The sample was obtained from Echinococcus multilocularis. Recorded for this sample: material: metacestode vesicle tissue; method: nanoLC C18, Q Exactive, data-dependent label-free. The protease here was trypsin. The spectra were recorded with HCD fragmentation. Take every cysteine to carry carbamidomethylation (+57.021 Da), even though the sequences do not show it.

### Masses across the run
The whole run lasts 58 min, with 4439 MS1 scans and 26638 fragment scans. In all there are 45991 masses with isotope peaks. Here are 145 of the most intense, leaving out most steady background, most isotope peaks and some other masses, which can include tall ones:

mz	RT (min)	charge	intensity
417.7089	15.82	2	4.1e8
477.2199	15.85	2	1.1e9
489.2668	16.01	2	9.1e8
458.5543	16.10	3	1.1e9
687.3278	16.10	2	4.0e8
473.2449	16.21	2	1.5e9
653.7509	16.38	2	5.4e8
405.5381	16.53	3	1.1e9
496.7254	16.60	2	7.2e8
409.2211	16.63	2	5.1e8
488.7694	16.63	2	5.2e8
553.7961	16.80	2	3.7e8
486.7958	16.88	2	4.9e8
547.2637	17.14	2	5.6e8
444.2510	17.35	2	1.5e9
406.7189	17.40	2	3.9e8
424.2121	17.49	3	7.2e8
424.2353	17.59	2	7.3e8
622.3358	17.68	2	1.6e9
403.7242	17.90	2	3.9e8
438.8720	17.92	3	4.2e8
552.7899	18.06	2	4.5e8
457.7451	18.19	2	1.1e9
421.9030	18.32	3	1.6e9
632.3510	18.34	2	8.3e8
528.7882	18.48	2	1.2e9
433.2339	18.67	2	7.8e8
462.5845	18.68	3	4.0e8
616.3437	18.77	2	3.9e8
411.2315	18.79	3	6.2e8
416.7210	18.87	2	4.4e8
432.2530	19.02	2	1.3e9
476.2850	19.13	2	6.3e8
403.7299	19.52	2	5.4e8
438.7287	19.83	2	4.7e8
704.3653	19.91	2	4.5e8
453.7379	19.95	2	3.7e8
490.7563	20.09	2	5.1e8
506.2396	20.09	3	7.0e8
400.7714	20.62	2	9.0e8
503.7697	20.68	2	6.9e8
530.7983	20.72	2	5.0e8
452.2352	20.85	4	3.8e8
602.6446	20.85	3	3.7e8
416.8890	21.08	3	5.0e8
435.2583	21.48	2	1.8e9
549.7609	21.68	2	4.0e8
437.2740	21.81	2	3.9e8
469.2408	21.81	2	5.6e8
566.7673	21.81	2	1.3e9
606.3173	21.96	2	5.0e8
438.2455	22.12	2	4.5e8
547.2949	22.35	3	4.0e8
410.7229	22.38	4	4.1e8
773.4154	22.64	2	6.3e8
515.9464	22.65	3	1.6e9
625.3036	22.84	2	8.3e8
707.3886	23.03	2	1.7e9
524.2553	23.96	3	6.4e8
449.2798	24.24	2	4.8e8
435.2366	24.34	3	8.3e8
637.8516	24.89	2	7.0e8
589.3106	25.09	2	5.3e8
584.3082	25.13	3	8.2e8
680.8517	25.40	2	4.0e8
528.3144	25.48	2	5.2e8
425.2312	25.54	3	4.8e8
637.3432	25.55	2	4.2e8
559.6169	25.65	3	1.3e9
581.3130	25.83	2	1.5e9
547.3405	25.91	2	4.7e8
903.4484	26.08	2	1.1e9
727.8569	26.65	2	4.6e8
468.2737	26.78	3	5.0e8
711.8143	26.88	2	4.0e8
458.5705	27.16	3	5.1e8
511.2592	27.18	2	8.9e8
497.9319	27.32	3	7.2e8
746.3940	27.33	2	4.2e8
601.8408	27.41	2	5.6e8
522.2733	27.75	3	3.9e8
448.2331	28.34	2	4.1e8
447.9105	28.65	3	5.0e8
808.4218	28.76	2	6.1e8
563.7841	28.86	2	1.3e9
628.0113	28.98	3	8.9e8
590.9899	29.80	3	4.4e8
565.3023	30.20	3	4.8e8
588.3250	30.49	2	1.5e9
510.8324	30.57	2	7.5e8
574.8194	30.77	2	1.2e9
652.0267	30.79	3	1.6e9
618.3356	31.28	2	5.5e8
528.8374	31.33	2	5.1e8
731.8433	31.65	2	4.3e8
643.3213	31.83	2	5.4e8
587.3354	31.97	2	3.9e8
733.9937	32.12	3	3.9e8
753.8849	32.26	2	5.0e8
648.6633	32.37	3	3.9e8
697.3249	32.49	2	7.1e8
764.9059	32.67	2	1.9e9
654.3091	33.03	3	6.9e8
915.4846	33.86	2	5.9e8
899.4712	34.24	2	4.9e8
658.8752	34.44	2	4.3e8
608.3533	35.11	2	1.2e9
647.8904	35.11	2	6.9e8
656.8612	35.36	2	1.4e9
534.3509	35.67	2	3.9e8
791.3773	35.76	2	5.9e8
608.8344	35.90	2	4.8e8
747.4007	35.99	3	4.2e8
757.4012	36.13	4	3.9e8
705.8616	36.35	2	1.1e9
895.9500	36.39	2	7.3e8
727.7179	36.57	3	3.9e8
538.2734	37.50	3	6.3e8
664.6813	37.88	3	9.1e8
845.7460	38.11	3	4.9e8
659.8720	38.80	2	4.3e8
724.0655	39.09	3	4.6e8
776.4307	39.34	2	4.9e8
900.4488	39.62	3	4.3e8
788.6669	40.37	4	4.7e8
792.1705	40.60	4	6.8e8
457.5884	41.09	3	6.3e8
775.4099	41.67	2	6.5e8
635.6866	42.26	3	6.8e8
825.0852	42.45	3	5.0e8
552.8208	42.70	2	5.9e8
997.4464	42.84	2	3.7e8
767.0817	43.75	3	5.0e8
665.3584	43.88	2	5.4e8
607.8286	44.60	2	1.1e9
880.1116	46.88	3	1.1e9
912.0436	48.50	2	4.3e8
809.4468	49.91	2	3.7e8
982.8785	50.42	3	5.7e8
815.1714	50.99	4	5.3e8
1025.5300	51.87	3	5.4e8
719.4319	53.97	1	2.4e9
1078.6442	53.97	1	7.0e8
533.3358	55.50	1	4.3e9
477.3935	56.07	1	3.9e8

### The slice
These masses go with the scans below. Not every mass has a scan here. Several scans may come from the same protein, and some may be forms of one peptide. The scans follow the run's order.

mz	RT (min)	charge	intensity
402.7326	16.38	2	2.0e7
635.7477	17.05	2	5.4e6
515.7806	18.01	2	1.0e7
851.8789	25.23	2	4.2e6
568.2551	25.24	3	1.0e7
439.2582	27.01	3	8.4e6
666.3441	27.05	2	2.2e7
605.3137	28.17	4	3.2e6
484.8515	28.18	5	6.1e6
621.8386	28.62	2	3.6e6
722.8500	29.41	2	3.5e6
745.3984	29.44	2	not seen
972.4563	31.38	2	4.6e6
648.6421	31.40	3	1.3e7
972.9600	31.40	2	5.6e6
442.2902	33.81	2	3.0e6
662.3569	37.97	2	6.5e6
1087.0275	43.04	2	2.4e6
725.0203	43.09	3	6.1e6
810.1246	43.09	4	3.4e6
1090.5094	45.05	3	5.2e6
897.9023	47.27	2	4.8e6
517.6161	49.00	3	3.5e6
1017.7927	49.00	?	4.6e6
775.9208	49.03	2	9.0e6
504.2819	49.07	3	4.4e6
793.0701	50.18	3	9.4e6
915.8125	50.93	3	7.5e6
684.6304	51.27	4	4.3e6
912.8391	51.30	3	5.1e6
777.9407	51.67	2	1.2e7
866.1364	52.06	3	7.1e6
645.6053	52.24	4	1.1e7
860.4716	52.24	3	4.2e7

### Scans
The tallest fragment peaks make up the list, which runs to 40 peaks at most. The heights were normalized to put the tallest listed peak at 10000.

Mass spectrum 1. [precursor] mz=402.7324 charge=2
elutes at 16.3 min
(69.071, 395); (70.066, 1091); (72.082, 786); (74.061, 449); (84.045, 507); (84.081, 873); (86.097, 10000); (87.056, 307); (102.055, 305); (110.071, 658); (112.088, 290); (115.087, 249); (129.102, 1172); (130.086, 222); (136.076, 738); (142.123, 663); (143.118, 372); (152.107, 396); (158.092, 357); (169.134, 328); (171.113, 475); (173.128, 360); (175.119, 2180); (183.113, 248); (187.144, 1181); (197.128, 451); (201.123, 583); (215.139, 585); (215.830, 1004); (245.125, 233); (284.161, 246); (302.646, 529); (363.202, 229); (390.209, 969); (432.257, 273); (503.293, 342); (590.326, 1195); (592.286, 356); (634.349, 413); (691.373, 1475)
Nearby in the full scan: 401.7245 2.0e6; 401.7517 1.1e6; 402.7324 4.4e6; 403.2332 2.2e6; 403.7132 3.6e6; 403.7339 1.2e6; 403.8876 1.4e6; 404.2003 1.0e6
Sequence: LTSLGASR (0.90); or IGGTLTSR (0.05)
More than one peptide fits the precursor and some of the fragments.
Labelled peaks (best match):
86.10  immonium L/I
175.12  y1
691.37  y7
590.33  y6
187.14  a2
390.21  y4
215.14  b2
201.12  internal-SL
171.11  internal-LG
197.13  b2-H2O
74.06  immonium T
143.12  internal-LG-CO
173.13  internal-SL-CO
158.09  y1-NH3
503.29  y5
112.09  immonium R-NH3
183.11  internal-SL-H2O
284.16  b3-H2O
245.13  y2-NH3

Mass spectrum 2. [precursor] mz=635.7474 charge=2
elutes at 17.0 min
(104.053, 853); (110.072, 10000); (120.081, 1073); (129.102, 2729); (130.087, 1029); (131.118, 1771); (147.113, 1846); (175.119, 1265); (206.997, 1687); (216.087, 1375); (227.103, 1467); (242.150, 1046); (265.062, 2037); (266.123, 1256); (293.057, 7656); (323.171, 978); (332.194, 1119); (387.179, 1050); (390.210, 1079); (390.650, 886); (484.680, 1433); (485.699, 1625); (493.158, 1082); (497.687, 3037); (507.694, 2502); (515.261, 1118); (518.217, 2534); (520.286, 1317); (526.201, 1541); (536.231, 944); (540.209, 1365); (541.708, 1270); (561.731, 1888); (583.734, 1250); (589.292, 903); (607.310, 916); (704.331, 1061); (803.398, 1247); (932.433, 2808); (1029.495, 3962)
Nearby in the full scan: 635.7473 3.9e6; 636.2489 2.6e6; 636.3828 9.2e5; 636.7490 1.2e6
Sequence: none found

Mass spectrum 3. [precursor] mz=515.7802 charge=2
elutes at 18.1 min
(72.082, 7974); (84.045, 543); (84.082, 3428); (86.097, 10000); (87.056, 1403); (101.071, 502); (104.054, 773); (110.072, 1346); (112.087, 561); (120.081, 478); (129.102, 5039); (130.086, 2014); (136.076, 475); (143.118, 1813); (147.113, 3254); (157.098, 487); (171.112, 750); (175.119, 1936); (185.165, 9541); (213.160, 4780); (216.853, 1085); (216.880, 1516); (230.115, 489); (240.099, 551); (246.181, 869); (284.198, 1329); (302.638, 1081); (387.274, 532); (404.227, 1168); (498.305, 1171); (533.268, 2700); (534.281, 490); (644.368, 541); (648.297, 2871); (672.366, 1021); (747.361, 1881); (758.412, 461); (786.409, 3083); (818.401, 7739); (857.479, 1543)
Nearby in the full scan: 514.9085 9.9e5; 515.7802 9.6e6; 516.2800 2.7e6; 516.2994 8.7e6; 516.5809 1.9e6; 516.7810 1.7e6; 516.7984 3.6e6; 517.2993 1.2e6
Sequence: LVAVDETQR (0.99)
From: 5' AMP activated protein kinase subunit gamma (EmuJ_001024900, A0A068YJU3)
Labelled peaks:
86.10  immonium L/I
185.17  a2
72.08  immonium V
818.40  y7
213.16  b2
648.30  y5
533.27  y4
175.12  y1
747.36  y6
143.12  internal-VA-CO
284.20  b3
404.23  y3
171.11  internal-VA
112.09  immonium R-NH3
84.05  immonium E-H2O
101.07  immonium Q
230.12  internal-TQ

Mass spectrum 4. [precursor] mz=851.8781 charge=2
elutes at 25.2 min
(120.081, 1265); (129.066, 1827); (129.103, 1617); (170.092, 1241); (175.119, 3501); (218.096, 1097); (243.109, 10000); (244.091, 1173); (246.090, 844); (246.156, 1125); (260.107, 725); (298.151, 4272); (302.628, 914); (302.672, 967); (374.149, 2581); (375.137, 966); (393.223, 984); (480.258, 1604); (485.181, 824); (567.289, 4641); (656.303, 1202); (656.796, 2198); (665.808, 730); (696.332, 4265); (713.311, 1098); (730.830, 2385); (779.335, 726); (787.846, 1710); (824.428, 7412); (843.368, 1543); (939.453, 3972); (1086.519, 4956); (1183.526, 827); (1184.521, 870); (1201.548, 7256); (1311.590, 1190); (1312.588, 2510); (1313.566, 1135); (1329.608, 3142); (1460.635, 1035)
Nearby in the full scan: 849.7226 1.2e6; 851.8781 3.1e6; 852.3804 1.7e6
Sequence: GANMQDFDKESSFAR (0.99)
From: Tegumental antigen (EmuJ_001201000, A0A068XYX1)
Labelled peaks:
243.11  b3
824.43  y7
1201.55  y10
1086.52  y9
567.29  y5
696.33  y6
939.45  y8
175.12  y1
1329.61  y11
374.15  b4
1312.59  y11-NH3
730.83  y12 2+
656.80  y11-NH3 2+
129.07  b2
787.85  y13 2+
480.26  y4
843.37  p-NH3 2+
120.08  immonium F
656.30  y11-H2O 2+
1311.59  y11-H2O
244.09  internal-QD
246.16  y2
218.10  internal-NM-CO
1460.64  y12
393.22  y3
375.14  internal-MQD
1184.52  y10-NH3
246.09  internal-NM
1183.53  y10-H2O
485.18  b5-NH3
779.34  y13-NH3 2+
260.11  internal-MQ

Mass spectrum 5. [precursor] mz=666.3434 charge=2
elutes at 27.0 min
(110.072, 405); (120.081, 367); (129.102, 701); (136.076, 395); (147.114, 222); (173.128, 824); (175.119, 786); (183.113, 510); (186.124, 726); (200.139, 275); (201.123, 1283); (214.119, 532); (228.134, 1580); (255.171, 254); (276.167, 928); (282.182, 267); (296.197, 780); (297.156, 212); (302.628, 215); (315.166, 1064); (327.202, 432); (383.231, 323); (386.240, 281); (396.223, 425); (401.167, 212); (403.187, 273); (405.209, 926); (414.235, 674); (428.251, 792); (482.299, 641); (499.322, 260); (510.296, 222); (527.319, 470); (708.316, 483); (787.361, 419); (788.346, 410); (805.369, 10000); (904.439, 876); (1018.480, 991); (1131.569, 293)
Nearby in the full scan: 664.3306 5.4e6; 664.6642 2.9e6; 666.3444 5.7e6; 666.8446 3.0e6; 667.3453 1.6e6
Sequence: LSLNVPSTDETR (0.99)
From: Ezrin (EmuJ_000517000, A0A068Y6H9)
Labelled peaks:
805.37  y7
228.13  internal-LN
201.12  b2
315.17  internal-SLN
1018.48  y9
276.17  y2
405.21  y3
904.44  y8
173.13  a2
428.25  b4
175.12  y1
296.20  b3-H2O
186.12  internal-NV-CO
414.24  internal-SLNV
214.12  internal-NV
183.11  b2-H2O
708.32  y6
527.32  b5
327.20  internal-LNV
787.36  y7-H2O
788.35  y7-NH3
1131.57  y10
200.14  internal-LN-CO
403.19  y7 2+
499.32  a5
510.30  b5-NH3
401.17  internal-PSTD
297.16  internal-SLN-H2O

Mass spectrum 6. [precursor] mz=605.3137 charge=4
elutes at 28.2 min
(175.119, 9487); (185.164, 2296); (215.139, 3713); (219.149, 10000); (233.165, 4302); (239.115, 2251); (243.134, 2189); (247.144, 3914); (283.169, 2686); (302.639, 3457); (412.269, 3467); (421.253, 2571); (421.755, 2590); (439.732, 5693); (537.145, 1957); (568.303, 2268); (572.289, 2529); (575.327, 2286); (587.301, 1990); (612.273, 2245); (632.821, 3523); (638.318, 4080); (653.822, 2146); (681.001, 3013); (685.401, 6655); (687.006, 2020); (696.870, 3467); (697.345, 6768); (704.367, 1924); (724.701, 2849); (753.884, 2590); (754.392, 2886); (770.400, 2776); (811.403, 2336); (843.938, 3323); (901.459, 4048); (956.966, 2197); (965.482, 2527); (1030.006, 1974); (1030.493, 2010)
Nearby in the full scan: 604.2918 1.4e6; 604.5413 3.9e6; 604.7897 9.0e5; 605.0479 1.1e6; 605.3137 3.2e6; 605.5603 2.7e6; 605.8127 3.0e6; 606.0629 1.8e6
Sequence: VFLEQDFFKEKEPTDRPHR (0.99)
From: Ezrin (EmuJ_000517000, A0A068Y6H9)
Labelled peaks:
219.15  a2
175.12  y1
439.73  y7 2+
901.46  y14 2+
247.14  b2
215.14  internal-LE-CO
632.82  y10 2+
696.87  y11 2+
843.94  y13 2+
724.70  y17 3+
770.40  y12 2+
283.17  y4 2+
965.48  y15 2+
568.30  y9 2+
956.97  y15-NH3 2+
243.13  internal-LE
687.01  y16 3+
1030.01  y16 2+

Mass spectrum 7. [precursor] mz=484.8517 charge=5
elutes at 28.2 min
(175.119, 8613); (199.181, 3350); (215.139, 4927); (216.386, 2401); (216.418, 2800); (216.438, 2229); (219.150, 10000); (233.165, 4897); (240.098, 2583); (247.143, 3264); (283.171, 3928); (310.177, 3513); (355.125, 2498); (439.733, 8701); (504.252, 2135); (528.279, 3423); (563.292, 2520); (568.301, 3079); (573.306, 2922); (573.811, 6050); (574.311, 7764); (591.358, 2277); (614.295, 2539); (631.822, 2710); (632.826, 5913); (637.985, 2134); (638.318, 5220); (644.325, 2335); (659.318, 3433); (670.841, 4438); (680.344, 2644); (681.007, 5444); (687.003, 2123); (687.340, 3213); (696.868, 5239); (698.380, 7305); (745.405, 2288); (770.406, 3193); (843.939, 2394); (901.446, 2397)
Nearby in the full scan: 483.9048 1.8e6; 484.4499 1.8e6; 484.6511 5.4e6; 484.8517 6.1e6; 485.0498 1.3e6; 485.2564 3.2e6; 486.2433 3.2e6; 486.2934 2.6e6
Sequence: VFLEQDFFKEKEPTDRPHR selected as M+2 (0.99)
From: Ezrin (EmuJ_000517000, A0A068Y6H9)
Labelled peaks:
219.15  a2
439.73  y7 2+
175.12  y1
632.83  y10 2+
696.87  y11 2+
283.17  y4 2+
247.14  b2
687.34  y16 3+ isotope
770.41  y12 2+
568.30  y9 2+
901.45  y14 2+
843.94  y13 2+
504.25  y8 2+
687.00  y16 3+

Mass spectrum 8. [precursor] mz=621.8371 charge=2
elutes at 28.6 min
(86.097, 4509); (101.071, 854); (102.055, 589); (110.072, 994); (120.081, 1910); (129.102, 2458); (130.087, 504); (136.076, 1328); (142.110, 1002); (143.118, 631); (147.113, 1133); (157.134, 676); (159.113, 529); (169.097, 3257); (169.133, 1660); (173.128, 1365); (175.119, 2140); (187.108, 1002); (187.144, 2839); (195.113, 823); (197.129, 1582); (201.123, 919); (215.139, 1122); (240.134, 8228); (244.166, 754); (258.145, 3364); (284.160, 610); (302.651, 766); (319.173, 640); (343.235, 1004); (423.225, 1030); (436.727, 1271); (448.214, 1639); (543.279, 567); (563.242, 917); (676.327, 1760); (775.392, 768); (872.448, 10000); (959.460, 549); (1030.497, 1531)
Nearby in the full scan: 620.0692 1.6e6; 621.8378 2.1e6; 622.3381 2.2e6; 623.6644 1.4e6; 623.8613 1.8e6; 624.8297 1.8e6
Sequence: VSALPVIDESGR (0.99)
From: 5' AMP activated protein kinase subunit gamma (EmuJ_001024900, A0A068YJU3)
Labelled peaks:
872.45  y8
240.13  b3-H2O
86.10  immonium L/I
258.15  b3
169.10  b2-H2O
175.12  y1
676.33  y6
169.13  internal-PV-CO
448.21  y4
197.13  internal-PV
436.73  y8 2+
187.11  b2
563.24  y5
775.39  y7
319.17  y3
102.06  immonium E
159.11  a2

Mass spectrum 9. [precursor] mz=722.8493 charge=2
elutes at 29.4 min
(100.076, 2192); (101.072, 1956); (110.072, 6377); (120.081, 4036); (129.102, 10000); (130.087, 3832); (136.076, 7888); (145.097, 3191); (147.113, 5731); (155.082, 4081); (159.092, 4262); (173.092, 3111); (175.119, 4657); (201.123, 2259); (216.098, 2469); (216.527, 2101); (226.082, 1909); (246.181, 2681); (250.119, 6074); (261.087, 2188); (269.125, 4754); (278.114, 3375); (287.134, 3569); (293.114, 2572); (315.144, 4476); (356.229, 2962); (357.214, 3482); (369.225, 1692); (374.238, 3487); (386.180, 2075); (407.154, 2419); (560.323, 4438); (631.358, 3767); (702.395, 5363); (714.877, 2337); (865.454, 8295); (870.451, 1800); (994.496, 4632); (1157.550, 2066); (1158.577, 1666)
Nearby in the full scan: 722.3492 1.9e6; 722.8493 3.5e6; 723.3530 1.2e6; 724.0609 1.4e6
Sequence: ATNYEYAAWQVK selected as M+1 (0.99)
From: Ezrin (EmuJ_000517000, A0A068Y6H9)
Labelled peaks:
129.10  y1-H2O
865.45  y7
136.08  immonium Y
250.12  internal-NY-CO
147.11  y1
702.40  y6
269.13  b3-H2O
994.50  y8
315.14  internal-WQ
560.32  y4
159.09  immonium W
155.08  b2-H2O
130.09  y1-NH3
631.36  y5
287.13  b3
374.24  y3
357.21  y3-NH3
278.11  internal-NY
145.10  a2
173.09  b2
356.23  y3-H2O
246.18  y2
293.11  internal-YE
216.10  internal-TN
407.15  internal-NYE
386.18  internal-AWQ
1157.55  y9
101.07  immonium Q

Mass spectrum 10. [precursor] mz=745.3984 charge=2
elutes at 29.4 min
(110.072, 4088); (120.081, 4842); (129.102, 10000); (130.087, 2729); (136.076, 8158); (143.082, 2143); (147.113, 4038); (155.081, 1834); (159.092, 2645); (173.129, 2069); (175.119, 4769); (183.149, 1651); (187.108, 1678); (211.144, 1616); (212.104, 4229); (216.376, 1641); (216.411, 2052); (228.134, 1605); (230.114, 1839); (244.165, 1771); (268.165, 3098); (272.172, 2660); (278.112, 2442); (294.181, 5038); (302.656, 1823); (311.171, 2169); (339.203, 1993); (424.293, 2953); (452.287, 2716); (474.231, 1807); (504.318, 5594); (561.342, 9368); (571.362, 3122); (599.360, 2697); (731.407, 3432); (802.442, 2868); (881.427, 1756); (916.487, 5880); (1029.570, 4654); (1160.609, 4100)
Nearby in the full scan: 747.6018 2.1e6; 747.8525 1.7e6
Sequence: AASVMLNASASTLPR selected as M+1 (0.99)
From: 26S proteasome non-ATPase regulatory subunit 5 (EmuJ_000214100, A0A087W0V3)
Labelled peaks:
916.49  y9
175.12  y1
1029.57  y10
212.10  b3-H2O
1160.61  y11
731.41  y7
802.44  y8
272.17  y2
311.17  b4-H2O
143.08  b2
230.11  b3

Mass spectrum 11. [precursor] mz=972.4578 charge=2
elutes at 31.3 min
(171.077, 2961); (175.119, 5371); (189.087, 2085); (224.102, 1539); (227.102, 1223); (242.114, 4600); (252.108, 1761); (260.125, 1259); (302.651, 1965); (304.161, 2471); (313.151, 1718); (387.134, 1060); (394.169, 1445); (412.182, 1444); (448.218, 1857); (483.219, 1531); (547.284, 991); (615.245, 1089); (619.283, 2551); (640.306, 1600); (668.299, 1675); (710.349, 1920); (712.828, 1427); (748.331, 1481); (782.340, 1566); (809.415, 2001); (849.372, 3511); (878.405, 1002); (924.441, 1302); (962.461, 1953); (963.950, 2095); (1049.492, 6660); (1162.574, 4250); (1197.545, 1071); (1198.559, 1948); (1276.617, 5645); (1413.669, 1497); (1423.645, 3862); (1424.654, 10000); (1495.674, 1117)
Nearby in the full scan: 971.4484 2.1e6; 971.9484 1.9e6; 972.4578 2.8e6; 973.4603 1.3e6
Sequence: STLDNHNLSITEWEER (0.99)
From: Ezrin (EmuJ_000517000, A0A068Y6H9)
Labelled peaks:
1049.49  y8
1276.62  y10
175.12  y1
1162.57  y9
849.37  y6
171.08  b2-H2O
619.28  y4
304.16  y2
963.95  p-NH3 2+
189.09  b2
962.46  y7
448.22  b8 2+
252.11  internal-NH
668.30  b6
640.31  a6
782.34  b7
483.22  b9-NH3 2+
1413.67  y11
748.33  y5

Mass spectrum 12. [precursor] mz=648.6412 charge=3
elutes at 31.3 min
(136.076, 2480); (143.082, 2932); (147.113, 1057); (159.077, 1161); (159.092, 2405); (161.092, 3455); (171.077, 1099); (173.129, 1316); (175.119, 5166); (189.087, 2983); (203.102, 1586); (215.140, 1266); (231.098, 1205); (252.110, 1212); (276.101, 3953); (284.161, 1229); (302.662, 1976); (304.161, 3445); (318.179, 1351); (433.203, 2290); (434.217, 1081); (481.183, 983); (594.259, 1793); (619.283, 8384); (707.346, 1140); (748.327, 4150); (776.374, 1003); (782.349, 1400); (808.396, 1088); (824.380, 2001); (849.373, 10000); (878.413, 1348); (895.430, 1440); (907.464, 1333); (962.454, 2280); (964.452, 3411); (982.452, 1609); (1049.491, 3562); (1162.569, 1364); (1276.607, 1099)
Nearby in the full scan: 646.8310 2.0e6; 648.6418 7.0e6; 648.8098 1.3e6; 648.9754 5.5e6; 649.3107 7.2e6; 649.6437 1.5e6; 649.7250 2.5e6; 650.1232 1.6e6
The same neutral mass as scan 11, at another charge and at about the same time. Shared peaks include scan 11's y2, y4, y5, y6, y7, y8, y9 and y10.
Sequence: STLDNHNLSITEWEER (0.99)
From: Ezrin (EmuJ_000517000, A0A068Y6H9)
Labelled peaks:
849.37  y6
619.28  y4
175.12  y1
748.33  y5
1049.49  y8
161.09  a2
304.16  y2
964.45  b9-H2O
189.09  b2
159.09  immonium W
433.20  y3
962.45  y7
982.45  b9
203.10  internal-TE-CO
895.43  b8
782.35  b7
1162.57  y9
878.41  y14 2+
215.14  internal-TL
284.16  b3-H2O
252.11  internal-NH
231.10  internal-TE
707.35  y11 2+
171.08  b2-H2O
1276.61  y10

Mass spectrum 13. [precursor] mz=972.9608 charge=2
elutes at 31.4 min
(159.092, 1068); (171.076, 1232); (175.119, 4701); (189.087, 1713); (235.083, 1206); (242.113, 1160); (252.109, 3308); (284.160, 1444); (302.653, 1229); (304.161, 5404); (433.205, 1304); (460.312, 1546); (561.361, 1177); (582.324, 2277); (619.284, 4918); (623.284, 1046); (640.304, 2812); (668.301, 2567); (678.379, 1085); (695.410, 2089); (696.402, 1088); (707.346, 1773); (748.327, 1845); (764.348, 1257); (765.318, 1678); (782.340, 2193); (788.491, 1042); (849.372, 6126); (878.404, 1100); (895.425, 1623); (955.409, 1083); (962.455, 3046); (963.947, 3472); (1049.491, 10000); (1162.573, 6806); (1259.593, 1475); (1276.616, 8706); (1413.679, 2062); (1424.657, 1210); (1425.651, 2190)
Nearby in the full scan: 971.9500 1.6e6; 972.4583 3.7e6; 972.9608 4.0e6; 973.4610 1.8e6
Sequence: STLDNHNLSITEWEER selected as M+1 (0.99)
From: Ezrin (EmuJ_000517000, A0A068Y6H9)
Labelled peaks:
1049.49  y8
1276.62  y10
1162.57  y9
849.37  y6
304.16  y2
619.28  y4
175.12  y1
963.95  p-NH3 2+
252.11  internal-NH
962.46  y7
640.30  a6
668.30  b6
782.34  b7
1413.68  y11
748.33  y5
707.35  y11 2+
189.09  b2
765.32  b7-NH3
895.43  b8
1259.59  y10-NH3
284.16  b3-H2O
433.21  y3
171.08  b2-H2O
159.09  immonium W

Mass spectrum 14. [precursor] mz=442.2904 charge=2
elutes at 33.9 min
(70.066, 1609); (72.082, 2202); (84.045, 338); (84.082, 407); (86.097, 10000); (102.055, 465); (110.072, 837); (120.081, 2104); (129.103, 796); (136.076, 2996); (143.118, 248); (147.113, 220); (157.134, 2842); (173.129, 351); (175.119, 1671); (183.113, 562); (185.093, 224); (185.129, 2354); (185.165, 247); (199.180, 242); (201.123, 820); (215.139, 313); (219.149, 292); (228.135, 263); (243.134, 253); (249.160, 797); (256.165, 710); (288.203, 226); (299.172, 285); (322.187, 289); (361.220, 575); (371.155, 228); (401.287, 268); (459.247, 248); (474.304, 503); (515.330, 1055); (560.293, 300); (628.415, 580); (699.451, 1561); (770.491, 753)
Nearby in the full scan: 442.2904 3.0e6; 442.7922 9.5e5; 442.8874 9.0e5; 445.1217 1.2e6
Sequence: LAALNLLR (0.99)
From: 26S proteasome non-ATPase regulatory subunit 5 (EmuJ_000214100, A0A087W0V3)
Labelled peaks:
86.10  immonium L/I
157.13  a2
185.13  b2
175.12  y1
699.45  y6
515.33  y4
770.49  y7
256.17  b3
628.42  y5
299.17  internal-ALN
401.29  y3
228.14  internal-LN
288.20  y2

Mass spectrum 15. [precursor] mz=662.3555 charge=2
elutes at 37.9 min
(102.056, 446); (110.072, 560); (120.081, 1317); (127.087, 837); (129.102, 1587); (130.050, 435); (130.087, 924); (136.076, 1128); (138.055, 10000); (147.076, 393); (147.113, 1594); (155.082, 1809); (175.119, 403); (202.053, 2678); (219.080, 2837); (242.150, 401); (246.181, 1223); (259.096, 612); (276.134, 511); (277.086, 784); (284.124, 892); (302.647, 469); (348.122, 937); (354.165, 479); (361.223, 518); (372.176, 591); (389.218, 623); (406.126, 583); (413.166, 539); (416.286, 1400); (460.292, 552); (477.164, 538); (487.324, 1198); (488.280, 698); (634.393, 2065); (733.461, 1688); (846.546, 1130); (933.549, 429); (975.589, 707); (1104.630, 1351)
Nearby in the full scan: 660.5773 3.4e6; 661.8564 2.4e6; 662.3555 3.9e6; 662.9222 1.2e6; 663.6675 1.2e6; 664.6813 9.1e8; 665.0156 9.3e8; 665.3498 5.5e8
Sequence: not identified
Several fragments fit a peptide of similar m/z: AM(ox)EELVFAGLVK (2+), giving y1 147.11, b2 219.08, y2 246.18, b3 348.12, y4 416.29, b4 477.16, y5 487.32, y6 634.39, y7 733.46, y8 846.55, y9 975.59, y10 1104.63

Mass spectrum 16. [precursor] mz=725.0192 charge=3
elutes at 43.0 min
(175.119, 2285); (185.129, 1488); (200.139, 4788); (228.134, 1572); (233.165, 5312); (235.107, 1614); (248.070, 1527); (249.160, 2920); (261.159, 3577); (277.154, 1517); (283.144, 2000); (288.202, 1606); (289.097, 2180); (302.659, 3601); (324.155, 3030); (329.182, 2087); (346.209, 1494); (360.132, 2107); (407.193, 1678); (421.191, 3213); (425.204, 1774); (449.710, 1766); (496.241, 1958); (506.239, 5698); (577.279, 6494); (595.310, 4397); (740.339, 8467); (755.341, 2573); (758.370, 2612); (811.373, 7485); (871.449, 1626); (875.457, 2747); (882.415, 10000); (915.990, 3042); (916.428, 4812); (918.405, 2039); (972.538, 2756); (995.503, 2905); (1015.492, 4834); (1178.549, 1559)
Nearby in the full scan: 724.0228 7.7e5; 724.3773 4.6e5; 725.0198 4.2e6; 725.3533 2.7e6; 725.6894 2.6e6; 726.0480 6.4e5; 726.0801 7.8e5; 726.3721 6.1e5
Sequence: IFCPPETAVYLAAYACQAK (0.99)
From: Ezrin (EmuJ_000517000, A0A068Y6H9)
Labelled peaks:
882.42  y8
740.34  y6
811.37  y7
577.28  y5
506.24  y4
233.17  a2
1015.49  b9
916.43  b8
200.14  y2-H2O
595.31  internal-PPETAV
261.16  b2
421.19  b3
324.16  internal-PPE
249.16  internal-YL-CO
995.50  y9
289.10  internal-CQ
360.13  internal-ACQ
329.18  y3-NH3
496.24  internal-PPETA
425.20  internal-PPET
235.11  internal-AY
1178.55  b10
277.15  internal-YL
346.21  y3
185.13  internal-LA

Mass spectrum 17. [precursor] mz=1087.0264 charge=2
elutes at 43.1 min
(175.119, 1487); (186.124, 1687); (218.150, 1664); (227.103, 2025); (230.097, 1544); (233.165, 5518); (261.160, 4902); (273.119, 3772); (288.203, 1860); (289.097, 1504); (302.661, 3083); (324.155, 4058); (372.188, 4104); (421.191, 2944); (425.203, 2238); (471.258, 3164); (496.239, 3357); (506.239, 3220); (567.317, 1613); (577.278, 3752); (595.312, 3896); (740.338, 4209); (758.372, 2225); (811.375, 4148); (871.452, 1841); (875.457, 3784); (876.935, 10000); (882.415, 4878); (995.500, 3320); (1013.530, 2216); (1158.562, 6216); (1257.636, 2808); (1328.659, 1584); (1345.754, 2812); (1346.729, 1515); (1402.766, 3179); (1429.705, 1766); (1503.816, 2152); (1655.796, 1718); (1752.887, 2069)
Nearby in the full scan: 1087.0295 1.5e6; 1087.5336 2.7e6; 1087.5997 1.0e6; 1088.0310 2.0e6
Same neutral mass as scan 16, in a different charge state and at about the same time. The peaks in common include that scan's b2, b3, y4, y5, y6, y7, y8 and y9.
Sequence: IFCPPETAVYLAAYACQAK (0.99)
From: Ezrin (EmuJ_000517000, A0A068Y6H9)
Labelled peaks:
876.94  y16 2+
1158.56  y10
233.17  a2
261.16  b2
882.42  y8
740.34  y6
811.38  y7
324.16  internal-PPE
595.31  internal-PPETAV
577.28  y5
496.24  internal-PPETA
995.50  y9
506.24  y4
421.19  b3
1257.64  y11
425.20  internal-PPET
227.10  internal-PE
1429.71  y13
1655.80  y15
218.15  y2
1328.66  y12
289.10  internal-CQ

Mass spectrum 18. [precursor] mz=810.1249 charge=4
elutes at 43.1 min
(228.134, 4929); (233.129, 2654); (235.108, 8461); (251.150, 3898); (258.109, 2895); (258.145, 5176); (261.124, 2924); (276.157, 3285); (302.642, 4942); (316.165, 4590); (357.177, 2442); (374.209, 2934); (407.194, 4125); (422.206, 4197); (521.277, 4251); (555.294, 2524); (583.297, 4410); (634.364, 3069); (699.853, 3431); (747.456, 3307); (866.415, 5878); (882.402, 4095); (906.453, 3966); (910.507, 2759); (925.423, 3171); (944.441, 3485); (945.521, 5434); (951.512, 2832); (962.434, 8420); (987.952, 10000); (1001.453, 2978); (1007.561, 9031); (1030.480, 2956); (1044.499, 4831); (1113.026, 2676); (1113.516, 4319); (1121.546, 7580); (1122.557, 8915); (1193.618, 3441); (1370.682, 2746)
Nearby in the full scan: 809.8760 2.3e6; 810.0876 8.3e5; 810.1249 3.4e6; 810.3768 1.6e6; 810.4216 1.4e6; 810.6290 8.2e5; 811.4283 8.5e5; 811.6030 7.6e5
Sequence: FSVQEASFDHLSGSESELREYITSEMEK selected as M+2 (0.90)
From: Programmed cell death 6 interacting protein (EmuJ_000997550, A0A068YG08)
Labelled peaks:
987.95  y17 2+
235.11  b2
258.15  y2-H2O
1044.50  y18 2+
316.17  b3-H2O
407.19  y3
882.40  y23 3+
944.44  y16 2+
699.85  y11 2+
276.16  y2
925.42  y24 3+
1030.48  b27 3+
1113.03  y19 2+
357.18  internal-VQE

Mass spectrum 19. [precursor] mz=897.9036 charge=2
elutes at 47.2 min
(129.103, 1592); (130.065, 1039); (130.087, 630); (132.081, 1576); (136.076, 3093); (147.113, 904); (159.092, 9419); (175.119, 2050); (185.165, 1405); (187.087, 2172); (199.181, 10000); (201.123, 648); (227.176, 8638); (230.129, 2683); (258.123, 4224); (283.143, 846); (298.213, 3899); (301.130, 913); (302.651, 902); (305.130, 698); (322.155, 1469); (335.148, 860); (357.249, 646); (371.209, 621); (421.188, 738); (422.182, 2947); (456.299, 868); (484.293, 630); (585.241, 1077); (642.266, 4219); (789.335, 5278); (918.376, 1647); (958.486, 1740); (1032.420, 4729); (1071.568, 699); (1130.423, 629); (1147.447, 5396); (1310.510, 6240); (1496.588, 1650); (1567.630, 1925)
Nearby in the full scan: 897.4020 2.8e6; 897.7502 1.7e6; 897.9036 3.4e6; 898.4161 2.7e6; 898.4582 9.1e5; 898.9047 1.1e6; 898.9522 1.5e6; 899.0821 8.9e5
Sequence: no confident match
Several fragments fit a peptide of similar m/z: LIAWYDNEFGYSCR (2+), giving y1 175.12, b2 227.18, b3 298.21, y2 335.15, y3 422.18, b4 484.29, y4 585.24, y5 642.27, y6 789.34, y7 918.38, y8 1032.42, y9 1147.45, y10 1310.51, y11 1496.59, y12 1567.63

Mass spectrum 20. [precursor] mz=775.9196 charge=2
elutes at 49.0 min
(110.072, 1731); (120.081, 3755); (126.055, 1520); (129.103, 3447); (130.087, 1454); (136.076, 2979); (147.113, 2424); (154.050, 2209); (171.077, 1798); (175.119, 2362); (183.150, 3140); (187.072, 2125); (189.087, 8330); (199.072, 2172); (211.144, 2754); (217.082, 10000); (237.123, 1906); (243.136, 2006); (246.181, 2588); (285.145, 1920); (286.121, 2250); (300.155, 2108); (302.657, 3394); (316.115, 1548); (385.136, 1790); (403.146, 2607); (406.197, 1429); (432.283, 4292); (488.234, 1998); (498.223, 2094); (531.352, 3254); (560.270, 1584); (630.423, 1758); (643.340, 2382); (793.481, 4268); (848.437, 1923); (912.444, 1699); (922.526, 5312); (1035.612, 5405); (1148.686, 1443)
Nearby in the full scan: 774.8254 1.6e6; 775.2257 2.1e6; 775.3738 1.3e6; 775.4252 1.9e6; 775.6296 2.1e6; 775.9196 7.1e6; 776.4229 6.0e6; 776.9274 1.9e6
Sequence: SEEGLLEYVVSVVK (0.99)
From: Tegumental antigen (EmuJ_001201000, A0A068XYX1)
Labelled peaks:
217.08  b2
189.09  a2
1035.61  y9
922.53  y8
432.28  y4
793.48  y7
129.10  y1-H2O
531.35  y5
136.08  immonium Y
403.15  b4
246.18  y2
147.11  y1
199.07  b2-H2O
187.07  internal-EG
300.16  internal-EGL
498.22  b5-H2O
243.14  internal-LE
385.14  b4-H2O
630.42  y6
316.12  internal-EEG
130.09  y1-NH3
1148.69  y10
406.20  internal-LEY

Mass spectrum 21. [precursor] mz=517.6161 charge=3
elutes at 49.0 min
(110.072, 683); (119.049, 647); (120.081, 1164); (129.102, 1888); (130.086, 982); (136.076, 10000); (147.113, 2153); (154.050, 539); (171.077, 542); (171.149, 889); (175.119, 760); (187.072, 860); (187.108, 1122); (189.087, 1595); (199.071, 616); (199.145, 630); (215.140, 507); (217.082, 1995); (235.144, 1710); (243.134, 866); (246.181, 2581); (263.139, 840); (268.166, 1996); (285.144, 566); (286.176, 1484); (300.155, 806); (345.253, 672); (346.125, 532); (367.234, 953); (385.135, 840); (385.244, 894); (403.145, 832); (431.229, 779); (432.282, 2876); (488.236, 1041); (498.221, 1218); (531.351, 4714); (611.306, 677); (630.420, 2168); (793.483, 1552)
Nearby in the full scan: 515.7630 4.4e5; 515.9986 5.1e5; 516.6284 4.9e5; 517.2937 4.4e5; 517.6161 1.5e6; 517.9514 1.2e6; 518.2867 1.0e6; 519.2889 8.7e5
Same neutral mass as scan 20, at another charge and at about the same time. Shared peaks include that scan's b2, b4, y1, y2, y4, y5, y6 and y7.
Sequence: SEEGLLEYVVSVVK (0.99)
From: Tegumental antigen (EmuJ_001201000, A0A068XYX1)
Labelled peaks:
136.08  immonium Y
531.35  y5
432.28  y4
246.18  y2
630.42  y6
147.11  y1
268.17  internal-VVS-H2O
217.08  b2
129.10  y1-H2O
235.14  internal-YV-CO
189.09  a2
793.48  y7
286.18  internal-VVS
498.22  b5-H2O
187.11  internal-VS
130.09  y1-NH3
385.24  internal-VVSV
171.15  internal-VV-CO
243.13  internal-LE
187.07  internal-EG
263.14  internal-YV
385.14  b4-H2O
403.15  b4
300.16  internal-EGL
611.31  b6-H2O
345.25  y3
199.15  internal-VV
199.07  b2-H2O
346.13  b3
215.14  internal-LE-CO

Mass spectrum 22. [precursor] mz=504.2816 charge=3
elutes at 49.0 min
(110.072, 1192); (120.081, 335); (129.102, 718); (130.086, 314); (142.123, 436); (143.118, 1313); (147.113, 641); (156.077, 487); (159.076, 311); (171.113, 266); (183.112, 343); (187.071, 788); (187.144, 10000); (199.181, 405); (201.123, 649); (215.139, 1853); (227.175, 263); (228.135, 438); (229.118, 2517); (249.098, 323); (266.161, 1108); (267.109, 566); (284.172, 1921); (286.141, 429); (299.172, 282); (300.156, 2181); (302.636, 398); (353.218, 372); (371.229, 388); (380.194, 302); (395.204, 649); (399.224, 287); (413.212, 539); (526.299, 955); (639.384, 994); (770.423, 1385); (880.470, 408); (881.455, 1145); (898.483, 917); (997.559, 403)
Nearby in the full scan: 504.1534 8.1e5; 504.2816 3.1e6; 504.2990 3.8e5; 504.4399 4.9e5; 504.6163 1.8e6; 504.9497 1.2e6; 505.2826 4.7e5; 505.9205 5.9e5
Sequence: TLLDAVQMLLEHK (0.99)
From: 5' AMP activated protein kinase subunit gamma (EmuJ_001024900, A0A068YJU3)
Labelled peaks:
187.14  a2
229.12  internal-LD
300.16  internal-LDA
284.17  y2
215.14  b2
770.42  y6
143.12  internal-AV-CO
110.07  immonium H
881.46  y7-NH3
266.16  y2-H2O
639.38  y5
526.30  y4
898.48  y7
187.07  internal-DA
129.10  y1-H2O
201.12  internal-LD-CO
395.20  y3-H2O
147.11  y1
267.11  internal-EH
413.21  y3
228.14  internal-VQ
286.14  internal-DAV
880.47  y7-H2O
199.18  internal-LL-CO
997.56  y8
249.10  internal-EH-H2O
130.09  y1-NH3
159.08  internal-DA-CO
380.19  internal-LEH
399.22  internal-LDAV
299.17  internal-AVQ
171.11  internal-AV
227.18  internal-LL

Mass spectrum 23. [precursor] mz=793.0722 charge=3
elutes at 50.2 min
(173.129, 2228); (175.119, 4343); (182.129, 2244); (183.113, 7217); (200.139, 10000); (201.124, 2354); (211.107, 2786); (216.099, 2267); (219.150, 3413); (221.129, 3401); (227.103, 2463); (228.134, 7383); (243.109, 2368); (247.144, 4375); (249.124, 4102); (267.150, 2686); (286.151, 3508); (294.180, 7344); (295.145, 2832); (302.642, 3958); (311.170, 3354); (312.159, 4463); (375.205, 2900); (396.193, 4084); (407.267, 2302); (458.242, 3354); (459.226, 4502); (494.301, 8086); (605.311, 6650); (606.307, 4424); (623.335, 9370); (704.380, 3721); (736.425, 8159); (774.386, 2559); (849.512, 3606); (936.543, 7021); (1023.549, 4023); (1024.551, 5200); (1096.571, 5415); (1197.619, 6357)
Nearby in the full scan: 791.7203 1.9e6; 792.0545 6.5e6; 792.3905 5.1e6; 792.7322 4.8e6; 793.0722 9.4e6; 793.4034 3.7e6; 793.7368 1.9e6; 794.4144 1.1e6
Sequence: QVTFFVQNSQTCSLLESLFK selected as M+1 (0.98)
From: Ezrin (EmuJ_000517000, A0A068Y6H9)
Labelled peaks:
200.14  a2
623.34  y5
736.43  y6
494.30  y4
228.13  b2
294.18  y2
183.11  internal-VT-H2O
936.54  y8
605.31  b5-H2O
1197.62  y10
1096.57  y9
459.23  b4-NH3
312.16  b3-NH3
606.31  y5-NH3
247.14  internal-FV
249.12  internal-TF
396.19  internal-TFF
704.38  b6-H2O
849.51  y7
219.15  internal-FV-CO
221.13  internal-TF-CO
311.17  b3-H2O
458.24  b4-H2O
375.21  internal-FVQ
295.15  internal-FF
211.11  b2-NH3
267.15  internal-FF-CO
243.11  internal-QN
201.12  internal-VT
407.27  y3
216.10  internal-SQ
173.13  internal-VT-CO

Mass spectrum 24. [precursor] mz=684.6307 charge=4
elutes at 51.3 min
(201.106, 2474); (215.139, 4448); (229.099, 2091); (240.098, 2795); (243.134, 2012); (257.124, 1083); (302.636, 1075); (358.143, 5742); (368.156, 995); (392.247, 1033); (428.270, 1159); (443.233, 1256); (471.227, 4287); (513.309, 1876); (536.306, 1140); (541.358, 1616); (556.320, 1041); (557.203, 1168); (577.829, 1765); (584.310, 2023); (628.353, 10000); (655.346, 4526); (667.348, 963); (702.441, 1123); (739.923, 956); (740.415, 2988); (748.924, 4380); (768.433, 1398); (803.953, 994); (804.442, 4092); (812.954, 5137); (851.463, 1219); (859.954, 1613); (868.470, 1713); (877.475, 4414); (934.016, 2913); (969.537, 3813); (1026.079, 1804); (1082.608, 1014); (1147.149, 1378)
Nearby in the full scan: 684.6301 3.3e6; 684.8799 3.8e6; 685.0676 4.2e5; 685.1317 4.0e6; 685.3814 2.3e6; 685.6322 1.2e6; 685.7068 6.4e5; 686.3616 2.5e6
Sequence: LTPMELLALEQQITELELELPRR (0.99)
From: Ezrin (EmuJ_000517000, A0A068Y6H9)
Labelled peaks:
628.35  y10 2+
358.14  internal-PME
812.95  y13 2+
655.35  internal-PMELLA
215.14  b2
877.48  y14 2+
748.92  y12 2+
471.23  internal-PMEL
804.44  y13-NH3 2+
969.54  y16 2+
740.42  y12-NH3 2+
934.02  y15 2+
201.11  internal-PM-CO
229.10  internal-PM
584.31  internal-PMELL
243.13  internal-EL
513.31  y8 2+
1026.08  y17 2+
577.83  y9 2+
868.47  y14-H2O 2+
541.36  y4
1147.15  y19 2+
443.23  b4
851.46  b8-H2O
428.27  y3
257.12  internal-QQ
392.25  y6 2+
1082.61  y18 2+
803.95  y13-H2O 2+
667.35  b6-H2O
739.92  y12-H2O 2+

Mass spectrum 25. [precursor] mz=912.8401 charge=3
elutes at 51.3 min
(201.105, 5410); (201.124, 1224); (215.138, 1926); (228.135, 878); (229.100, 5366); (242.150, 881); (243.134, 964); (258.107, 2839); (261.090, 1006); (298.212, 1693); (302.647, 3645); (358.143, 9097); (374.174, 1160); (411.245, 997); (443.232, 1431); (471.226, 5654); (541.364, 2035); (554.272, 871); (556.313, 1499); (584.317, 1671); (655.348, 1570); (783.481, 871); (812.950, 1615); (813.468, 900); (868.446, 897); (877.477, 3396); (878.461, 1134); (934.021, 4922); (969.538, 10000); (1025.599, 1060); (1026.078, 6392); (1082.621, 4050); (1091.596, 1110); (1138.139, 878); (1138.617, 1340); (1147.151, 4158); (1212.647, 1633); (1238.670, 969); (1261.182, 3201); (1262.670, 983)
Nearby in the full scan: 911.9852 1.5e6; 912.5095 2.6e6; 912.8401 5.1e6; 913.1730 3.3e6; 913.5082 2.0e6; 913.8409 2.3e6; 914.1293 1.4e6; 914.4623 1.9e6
Sequence: LTPMELLALEQQITELELELPRR selected as M+1 (0.99)
From: Ezrin (EmuJ_000517000, A0A068Y6H9)
Labelled peaks:
969.54  y16 2+
358.14  internal-PME
1026.08  y17 2+
471.23  internal-PMEL
201.11  internal-PM-CO
229.10  internal-PM
934.02  y15 2+
1147.15  y19 2+
1082.62  y18 2+
877.48  y14 2+
1261.18  y21 2+
258.11  internal-EQ
541.36  y4
215.14  b2
298.21  internal-LLA
1212.65  y20 2+
812.95  y13 2+
655.35  internal-PMELLA
443.23  b4
1138.62  y19-NH3 2+
374.17  internal-MEL
1025.60  y8
261.09  internal-ME
411.25  y3-NH3
1238.67  y10-NH3
243.13  internal-EL
242.15  internal-QI
1138.14  y19-H2O 2+
554.27  b5-H2O
783.48  y6

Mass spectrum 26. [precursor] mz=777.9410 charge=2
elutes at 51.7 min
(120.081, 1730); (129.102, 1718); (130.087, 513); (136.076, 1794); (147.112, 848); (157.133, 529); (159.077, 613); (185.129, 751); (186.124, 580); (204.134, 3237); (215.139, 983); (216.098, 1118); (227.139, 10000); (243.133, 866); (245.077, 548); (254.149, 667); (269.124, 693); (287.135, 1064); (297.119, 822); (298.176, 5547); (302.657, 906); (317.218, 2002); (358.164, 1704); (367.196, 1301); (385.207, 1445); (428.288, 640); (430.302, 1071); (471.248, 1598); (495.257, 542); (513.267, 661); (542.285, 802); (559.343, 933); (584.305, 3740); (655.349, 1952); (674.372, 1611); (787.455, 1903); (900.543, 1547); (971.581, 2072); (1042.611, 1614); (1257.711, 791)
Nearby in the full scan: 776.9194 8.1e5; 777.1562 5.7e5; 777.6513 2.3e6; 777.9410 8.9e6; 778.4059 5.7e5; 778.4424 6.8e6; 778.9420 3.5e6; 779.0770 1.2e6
Sequence: (ac)-ALASQAALLDELLGK (0.99)
From: LUC7 (EmuJ_000201900, A0A087W109)
Labelled peaks:
227.14  b2
298.18  b3
584.31  b6
204.13  y2
971.58  y9
317.22  y3
655.35  b7
787.46  y7
129.10  y1-H2O
1042.61  y10
674.37  y6
471.25  internal-LLDE
900.54  y8
385.21  b4
367.20  b4-H2O
216.10  internal-SQ
430.30  y4
287.14  internal-ASQ
215.14  internal-EL-CO
559.34  y5
243.13  internal-EL
147.11  y1
1257.71  y12
185.13  internal-LA
269.12  internal-ASQ-H2O
513.27  b5
159.08  internal-AS
186.12  y2-H2O
245.08  internal-DE
495.26  b5-H2O
157.13  internal-LA-CO
130.09  y1-NH3

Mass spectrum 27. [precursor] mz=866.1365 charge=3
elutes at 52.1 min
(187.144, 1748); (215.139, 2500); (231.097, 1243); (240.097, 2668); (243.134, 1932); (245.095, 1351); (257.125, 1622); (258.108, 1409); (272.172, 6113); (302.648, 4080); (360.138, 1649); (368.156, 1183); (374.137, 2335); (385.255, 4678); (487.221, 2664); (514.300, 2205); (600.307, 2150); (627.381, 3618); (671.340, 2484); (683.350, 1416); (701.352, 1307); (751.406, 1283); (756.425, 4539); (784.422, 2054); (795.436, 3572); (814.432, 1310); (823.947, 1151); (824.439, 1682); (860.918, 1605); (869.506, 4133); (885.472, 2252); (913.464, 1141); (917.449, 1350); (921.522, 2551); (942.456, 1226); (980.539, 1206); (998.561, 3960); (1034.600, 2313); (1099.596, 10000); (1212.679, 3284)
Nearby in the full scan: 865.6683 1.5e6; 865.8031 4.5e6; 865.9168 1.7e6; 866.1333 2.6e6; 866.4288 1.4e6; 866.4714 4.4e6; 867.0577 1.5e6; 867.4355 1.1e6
Sequence: LTPM(ox)ELLALEQQITELELELPR selected as M+1 (0.95)
From: Ezrin (EmuJ_000517000, A0A068Y6H9)
Labelled peaks:
1099.60  y9
272.17  y2
385.26  y3
756.43  y6
869.51  y7
998.56  b9
627.38  y5
1212.68  y10
240.10  internal-EQ-H2O
487.22  internal-PM(ox)EL
215.14  b2
671.34  internal-PM(ox)ELLA
374.14  internal-PM(ox)E
885.47  b8
514.30  y4
600.31  internal-PM(ox)ELL
243.13  internal-EL
187.14  a2
257.13  internal-QQ
258.11  internal-EQ
245.10  internal-PM(ox)
814.43  b7
701.35  b6
231.10  internal-TE
980.54  b9-H2O

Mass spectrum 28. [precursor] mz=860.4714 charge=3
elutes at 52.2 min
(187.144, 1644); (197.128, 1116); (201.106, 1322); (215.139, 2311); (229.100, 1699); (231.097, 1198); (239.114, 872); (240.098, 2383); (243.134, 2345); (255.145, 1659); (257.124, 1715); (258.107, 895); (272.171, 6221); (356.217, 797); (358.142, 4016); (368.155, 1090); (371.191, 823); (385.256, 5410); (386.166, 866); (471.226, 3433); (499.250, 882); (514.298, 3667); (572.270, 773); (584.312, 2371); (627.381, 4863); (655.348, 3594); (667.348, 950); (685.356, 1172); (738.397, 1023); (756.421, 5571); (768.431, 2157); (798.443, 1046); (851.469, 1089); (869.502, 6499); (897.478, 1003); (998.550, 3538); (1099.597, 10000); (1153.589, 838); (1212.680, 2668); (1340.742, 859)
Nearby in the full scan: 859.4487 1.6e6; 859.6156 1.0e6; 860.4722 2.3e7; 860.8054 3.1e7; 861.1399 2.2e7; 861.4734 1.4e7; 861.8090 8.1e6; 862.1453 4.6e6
Relative to scan 24, the neutral mass is about 156.10 Da lighter. Recurring here: scan 24's b2. Shifted by that mass: that scan's y3 to 272.17 (y2 here), y4 to 385.26 (y3 here).
Sequence: LTPMELLALEQQITELELELPR (0.99)
From: Ezrin (EmuJ_000517000, A0A068Y6H9)
Labelled peaks:
1099.60  y9
869.50  y7
272.17  y2
756.42  y6
385.26  y3
627.38  y5
358.14  internal-PME
514.30  y4
655.35  internal-PMELLA
998.55  y8
471.23  internal-PMEL
1212.68  y10
240.10  internal-EQ-H2O
584.31  internal-PMELL
243.13  internal-EL
215.14  b2
257.12  internal-QQ
229.10  internal-PM
255.15  y2-NH3
187.14  a2
201.11  internal-PM-CO
231.10  internal-TE
685.36  b6
197.13  b2-H2O
368.16  internal-EQQ-H2O
851.47  b8-H2O
798.44  b7
667.35  b6-H2O
258.11  internal-EQ
499.25  internal-LEQQ
386.17  internal-EQQ
1340.74  y11
371.19  internal-LEQ
356.22  internal-ELL
572.27  b5

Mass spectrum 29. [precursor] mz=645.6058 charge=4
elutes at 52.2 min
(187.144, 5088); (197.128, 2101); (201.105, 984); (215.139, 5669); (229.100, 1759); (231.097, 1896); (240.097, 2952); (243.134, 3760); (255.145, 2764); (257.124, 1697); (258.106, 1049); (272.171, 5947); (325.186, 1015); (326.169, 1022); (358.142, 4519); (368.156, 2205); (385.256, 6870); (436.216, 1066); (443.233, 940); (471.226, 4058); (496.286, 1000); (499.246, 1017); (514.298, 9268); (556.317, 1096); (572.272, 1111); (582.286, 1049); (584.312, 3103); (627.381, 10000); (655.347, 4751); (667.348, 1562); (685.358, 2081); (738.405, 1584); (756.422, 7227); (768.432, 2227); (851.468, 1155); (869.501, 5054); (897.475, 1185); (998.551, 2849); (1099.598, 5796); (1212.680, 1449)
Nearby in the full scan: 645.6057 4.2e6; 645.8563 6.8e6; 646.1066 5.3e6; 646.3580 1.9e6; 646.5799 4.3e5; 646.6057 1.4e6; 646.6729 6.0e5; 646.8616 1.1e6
The same neutral mass as scan 28, at another charge and at about the same time. Recurring here: that scan's y3, y4, y5, y6, y7, y8, y9 and y10.
Sequence: LTPMELLALEQQITELELELPR (0.99)
From: Ezrin (EmuJ_000517000, A0A068Y6H9)
Labelled peaks:
627.38  y5
514.30  y4
756.42  y6
385.26  y3
272.17  y2
1099.60  y9
215.14  b2
187.14  a2
869.50  y7
655.35  internal-PMELLA
358.14  internal-PME
471.23  internal-PMEL
243.13  internal-EL
584.31  internal-PMELL
240.10  internal-EQ-H2O
998.55  y8
255.15  y2-NH3
197.13  b2-H2O
685.36  b6
231.10  internal-TE
229.10  internal-PM
257.12  internal-QQ
667.35  b6-H2O
1212.68  y10
851.47  b8-H2O
572.27  b5
258.11  internal-EQ
496.29  y4-H2O
201.11  internal-PM-CO
443.23  b4

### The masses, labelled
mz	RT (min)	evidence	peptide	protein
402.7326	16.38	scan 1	LTSLGASR	-
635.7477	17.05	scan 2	no label	-
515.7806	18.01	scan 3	LVAVDETQR	5' AMP activated protein kinase subunit gamma (A0A068YJU3)
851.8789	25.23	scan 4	GANMQDFDKESSFAR	Tegumental antigen (A0A068XYX1)
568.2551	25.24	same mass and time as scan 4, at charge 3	GANMQDFDKESSFAR	Tegumental antigen (A0A068XYX1)
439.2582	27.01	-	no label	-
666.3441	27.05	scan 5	LSLNVPSTDETR	Ezrin (A0A068Y6H9)
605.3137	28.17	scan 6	VFLEQDFFKEKEPTDRPHR	Ezrin (A0A068Y6H9)
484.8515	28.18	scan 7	VFLEQDFFKEKEPTDRPHR selected as M+2	Ezrin (A0A068Y6H9)
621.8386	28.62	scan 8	VSALPVIDESGR	5' AMP activated protein kinase subunit gamma (A0A068YJU3)
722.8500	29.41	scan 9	ATNYEYAAWQVK selected as M+1	Ezrin (A0A068Y6H9)
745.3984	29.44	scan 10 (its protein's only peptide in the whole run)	AASVMLNASASTLPR selected as M+1	26S proteasome non-ATPase regulatory subunit 5 (A0A087W0V3) (rests on one peptide)
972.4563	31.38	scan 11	STLDNHNLSITEWEER	Ezrin (A0A068Y6H9)
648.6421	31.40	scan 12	STLDNHNLSITEWEER	Ezrin (A0A068Y6H9)
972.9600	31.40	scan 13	STLDNHNLSITEWEER selected as M+1	Ezrin (A0A068Y6H9)
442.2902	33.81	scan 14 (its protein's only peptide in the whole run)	LAALNLLR	26S proteasome non-ATPase regulatory subunit 5 (A0A087W0V3) (rests on one peptide)
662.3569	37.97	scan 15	no label	-
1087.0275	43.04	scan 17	IFCPPETAVYLAAYACQAK	Ezrin (A0A068Y6H9)
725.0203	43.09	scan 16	IFCPPETAVYLAAYACQAK	Ezrin (A0A068Y6H9)
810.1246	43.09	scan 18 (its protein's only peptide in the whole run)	FSVQEASFDHLSGSESELREYITSEMEK selected as M+2	Programmed cell death 6 interacting protein (A0A068YG08) (rests on one peptide)
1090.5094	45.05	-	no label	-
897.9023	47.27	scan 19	no label	-
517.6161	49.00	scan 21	SEEGLLEYVVSVVK	Tegumental antigen (A0A068XYX1)
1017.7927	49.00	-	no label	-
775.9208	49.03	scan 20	SEEGLLEYVVSVVK	Tegumental antigen (A0A068XYX1)
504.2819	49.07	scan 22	TLLDAVQMLLEHK	5' AMP activated protein kinase subunit gamma (A0A068YJU3)
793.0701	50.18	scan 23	QVTFFVQNSQTCSLLESLFK selected as M+1	Ezrin (A0A068Y6H9)
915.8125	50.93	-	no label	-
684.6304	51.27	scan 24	LTPMELLALEQQITELELELPRR	Ezrin (A0A068Y6H9)
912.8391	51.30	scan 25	LTPMELLALEQQITELELELPRR selected as M+1	Ezrin (A0A068Y6H9)
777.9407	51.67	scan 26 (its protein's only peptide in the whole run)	(ac)-ALASQAALLDELLGK	LUC7 (A0A087W109) (rests on one peptide)
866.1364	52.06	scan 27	LTPM(ox)ELLALEQQITELELELPR selected as M+1	Ezrin (A0A068Y6H9)
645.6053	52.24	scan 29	LTPMELLALEQQITELELELPR	Ezrin (A0A068Y6H9)
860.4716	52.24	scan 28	LTPMELLALEQQITELELELPR	Ezrin (A0A068Y6H9)

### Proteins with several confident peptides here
- Scans 3, 8 and 22: 3 peptides of 5' AMP activated protein kinase subunit gamma (EmuJ_001024900, A0A068YJU3). These scans cover residues 162-174, 250-261 and 325-333 of its 451 residues.
- Scans 4, 20 and 21: 2 peptides of Tegumental antigen (EmuJ_001201000, A0A068XYX1). These scans cover residues 156-184 of its 235 residues.
- Scans 5, 6, 7, 9, 11, 12, 13, 16, 17, 23, 24, 25, 27, 28 and 29: 8 peptides of Ezrin (EmuJ_000517000, A0A068Y6H9). These scans cover residues 45-63, 84-99, 192-211, 246-280, 293-304 and 315-333 of its 655 residues.
- Scans 10 and 14: 2 peptides of 26S proteasome non-ATPase regulatory subunit 5 (EmuJ_000214100, A0A087W0V3). These scans cover residues 327-341 and 401-408 of its 511 residues.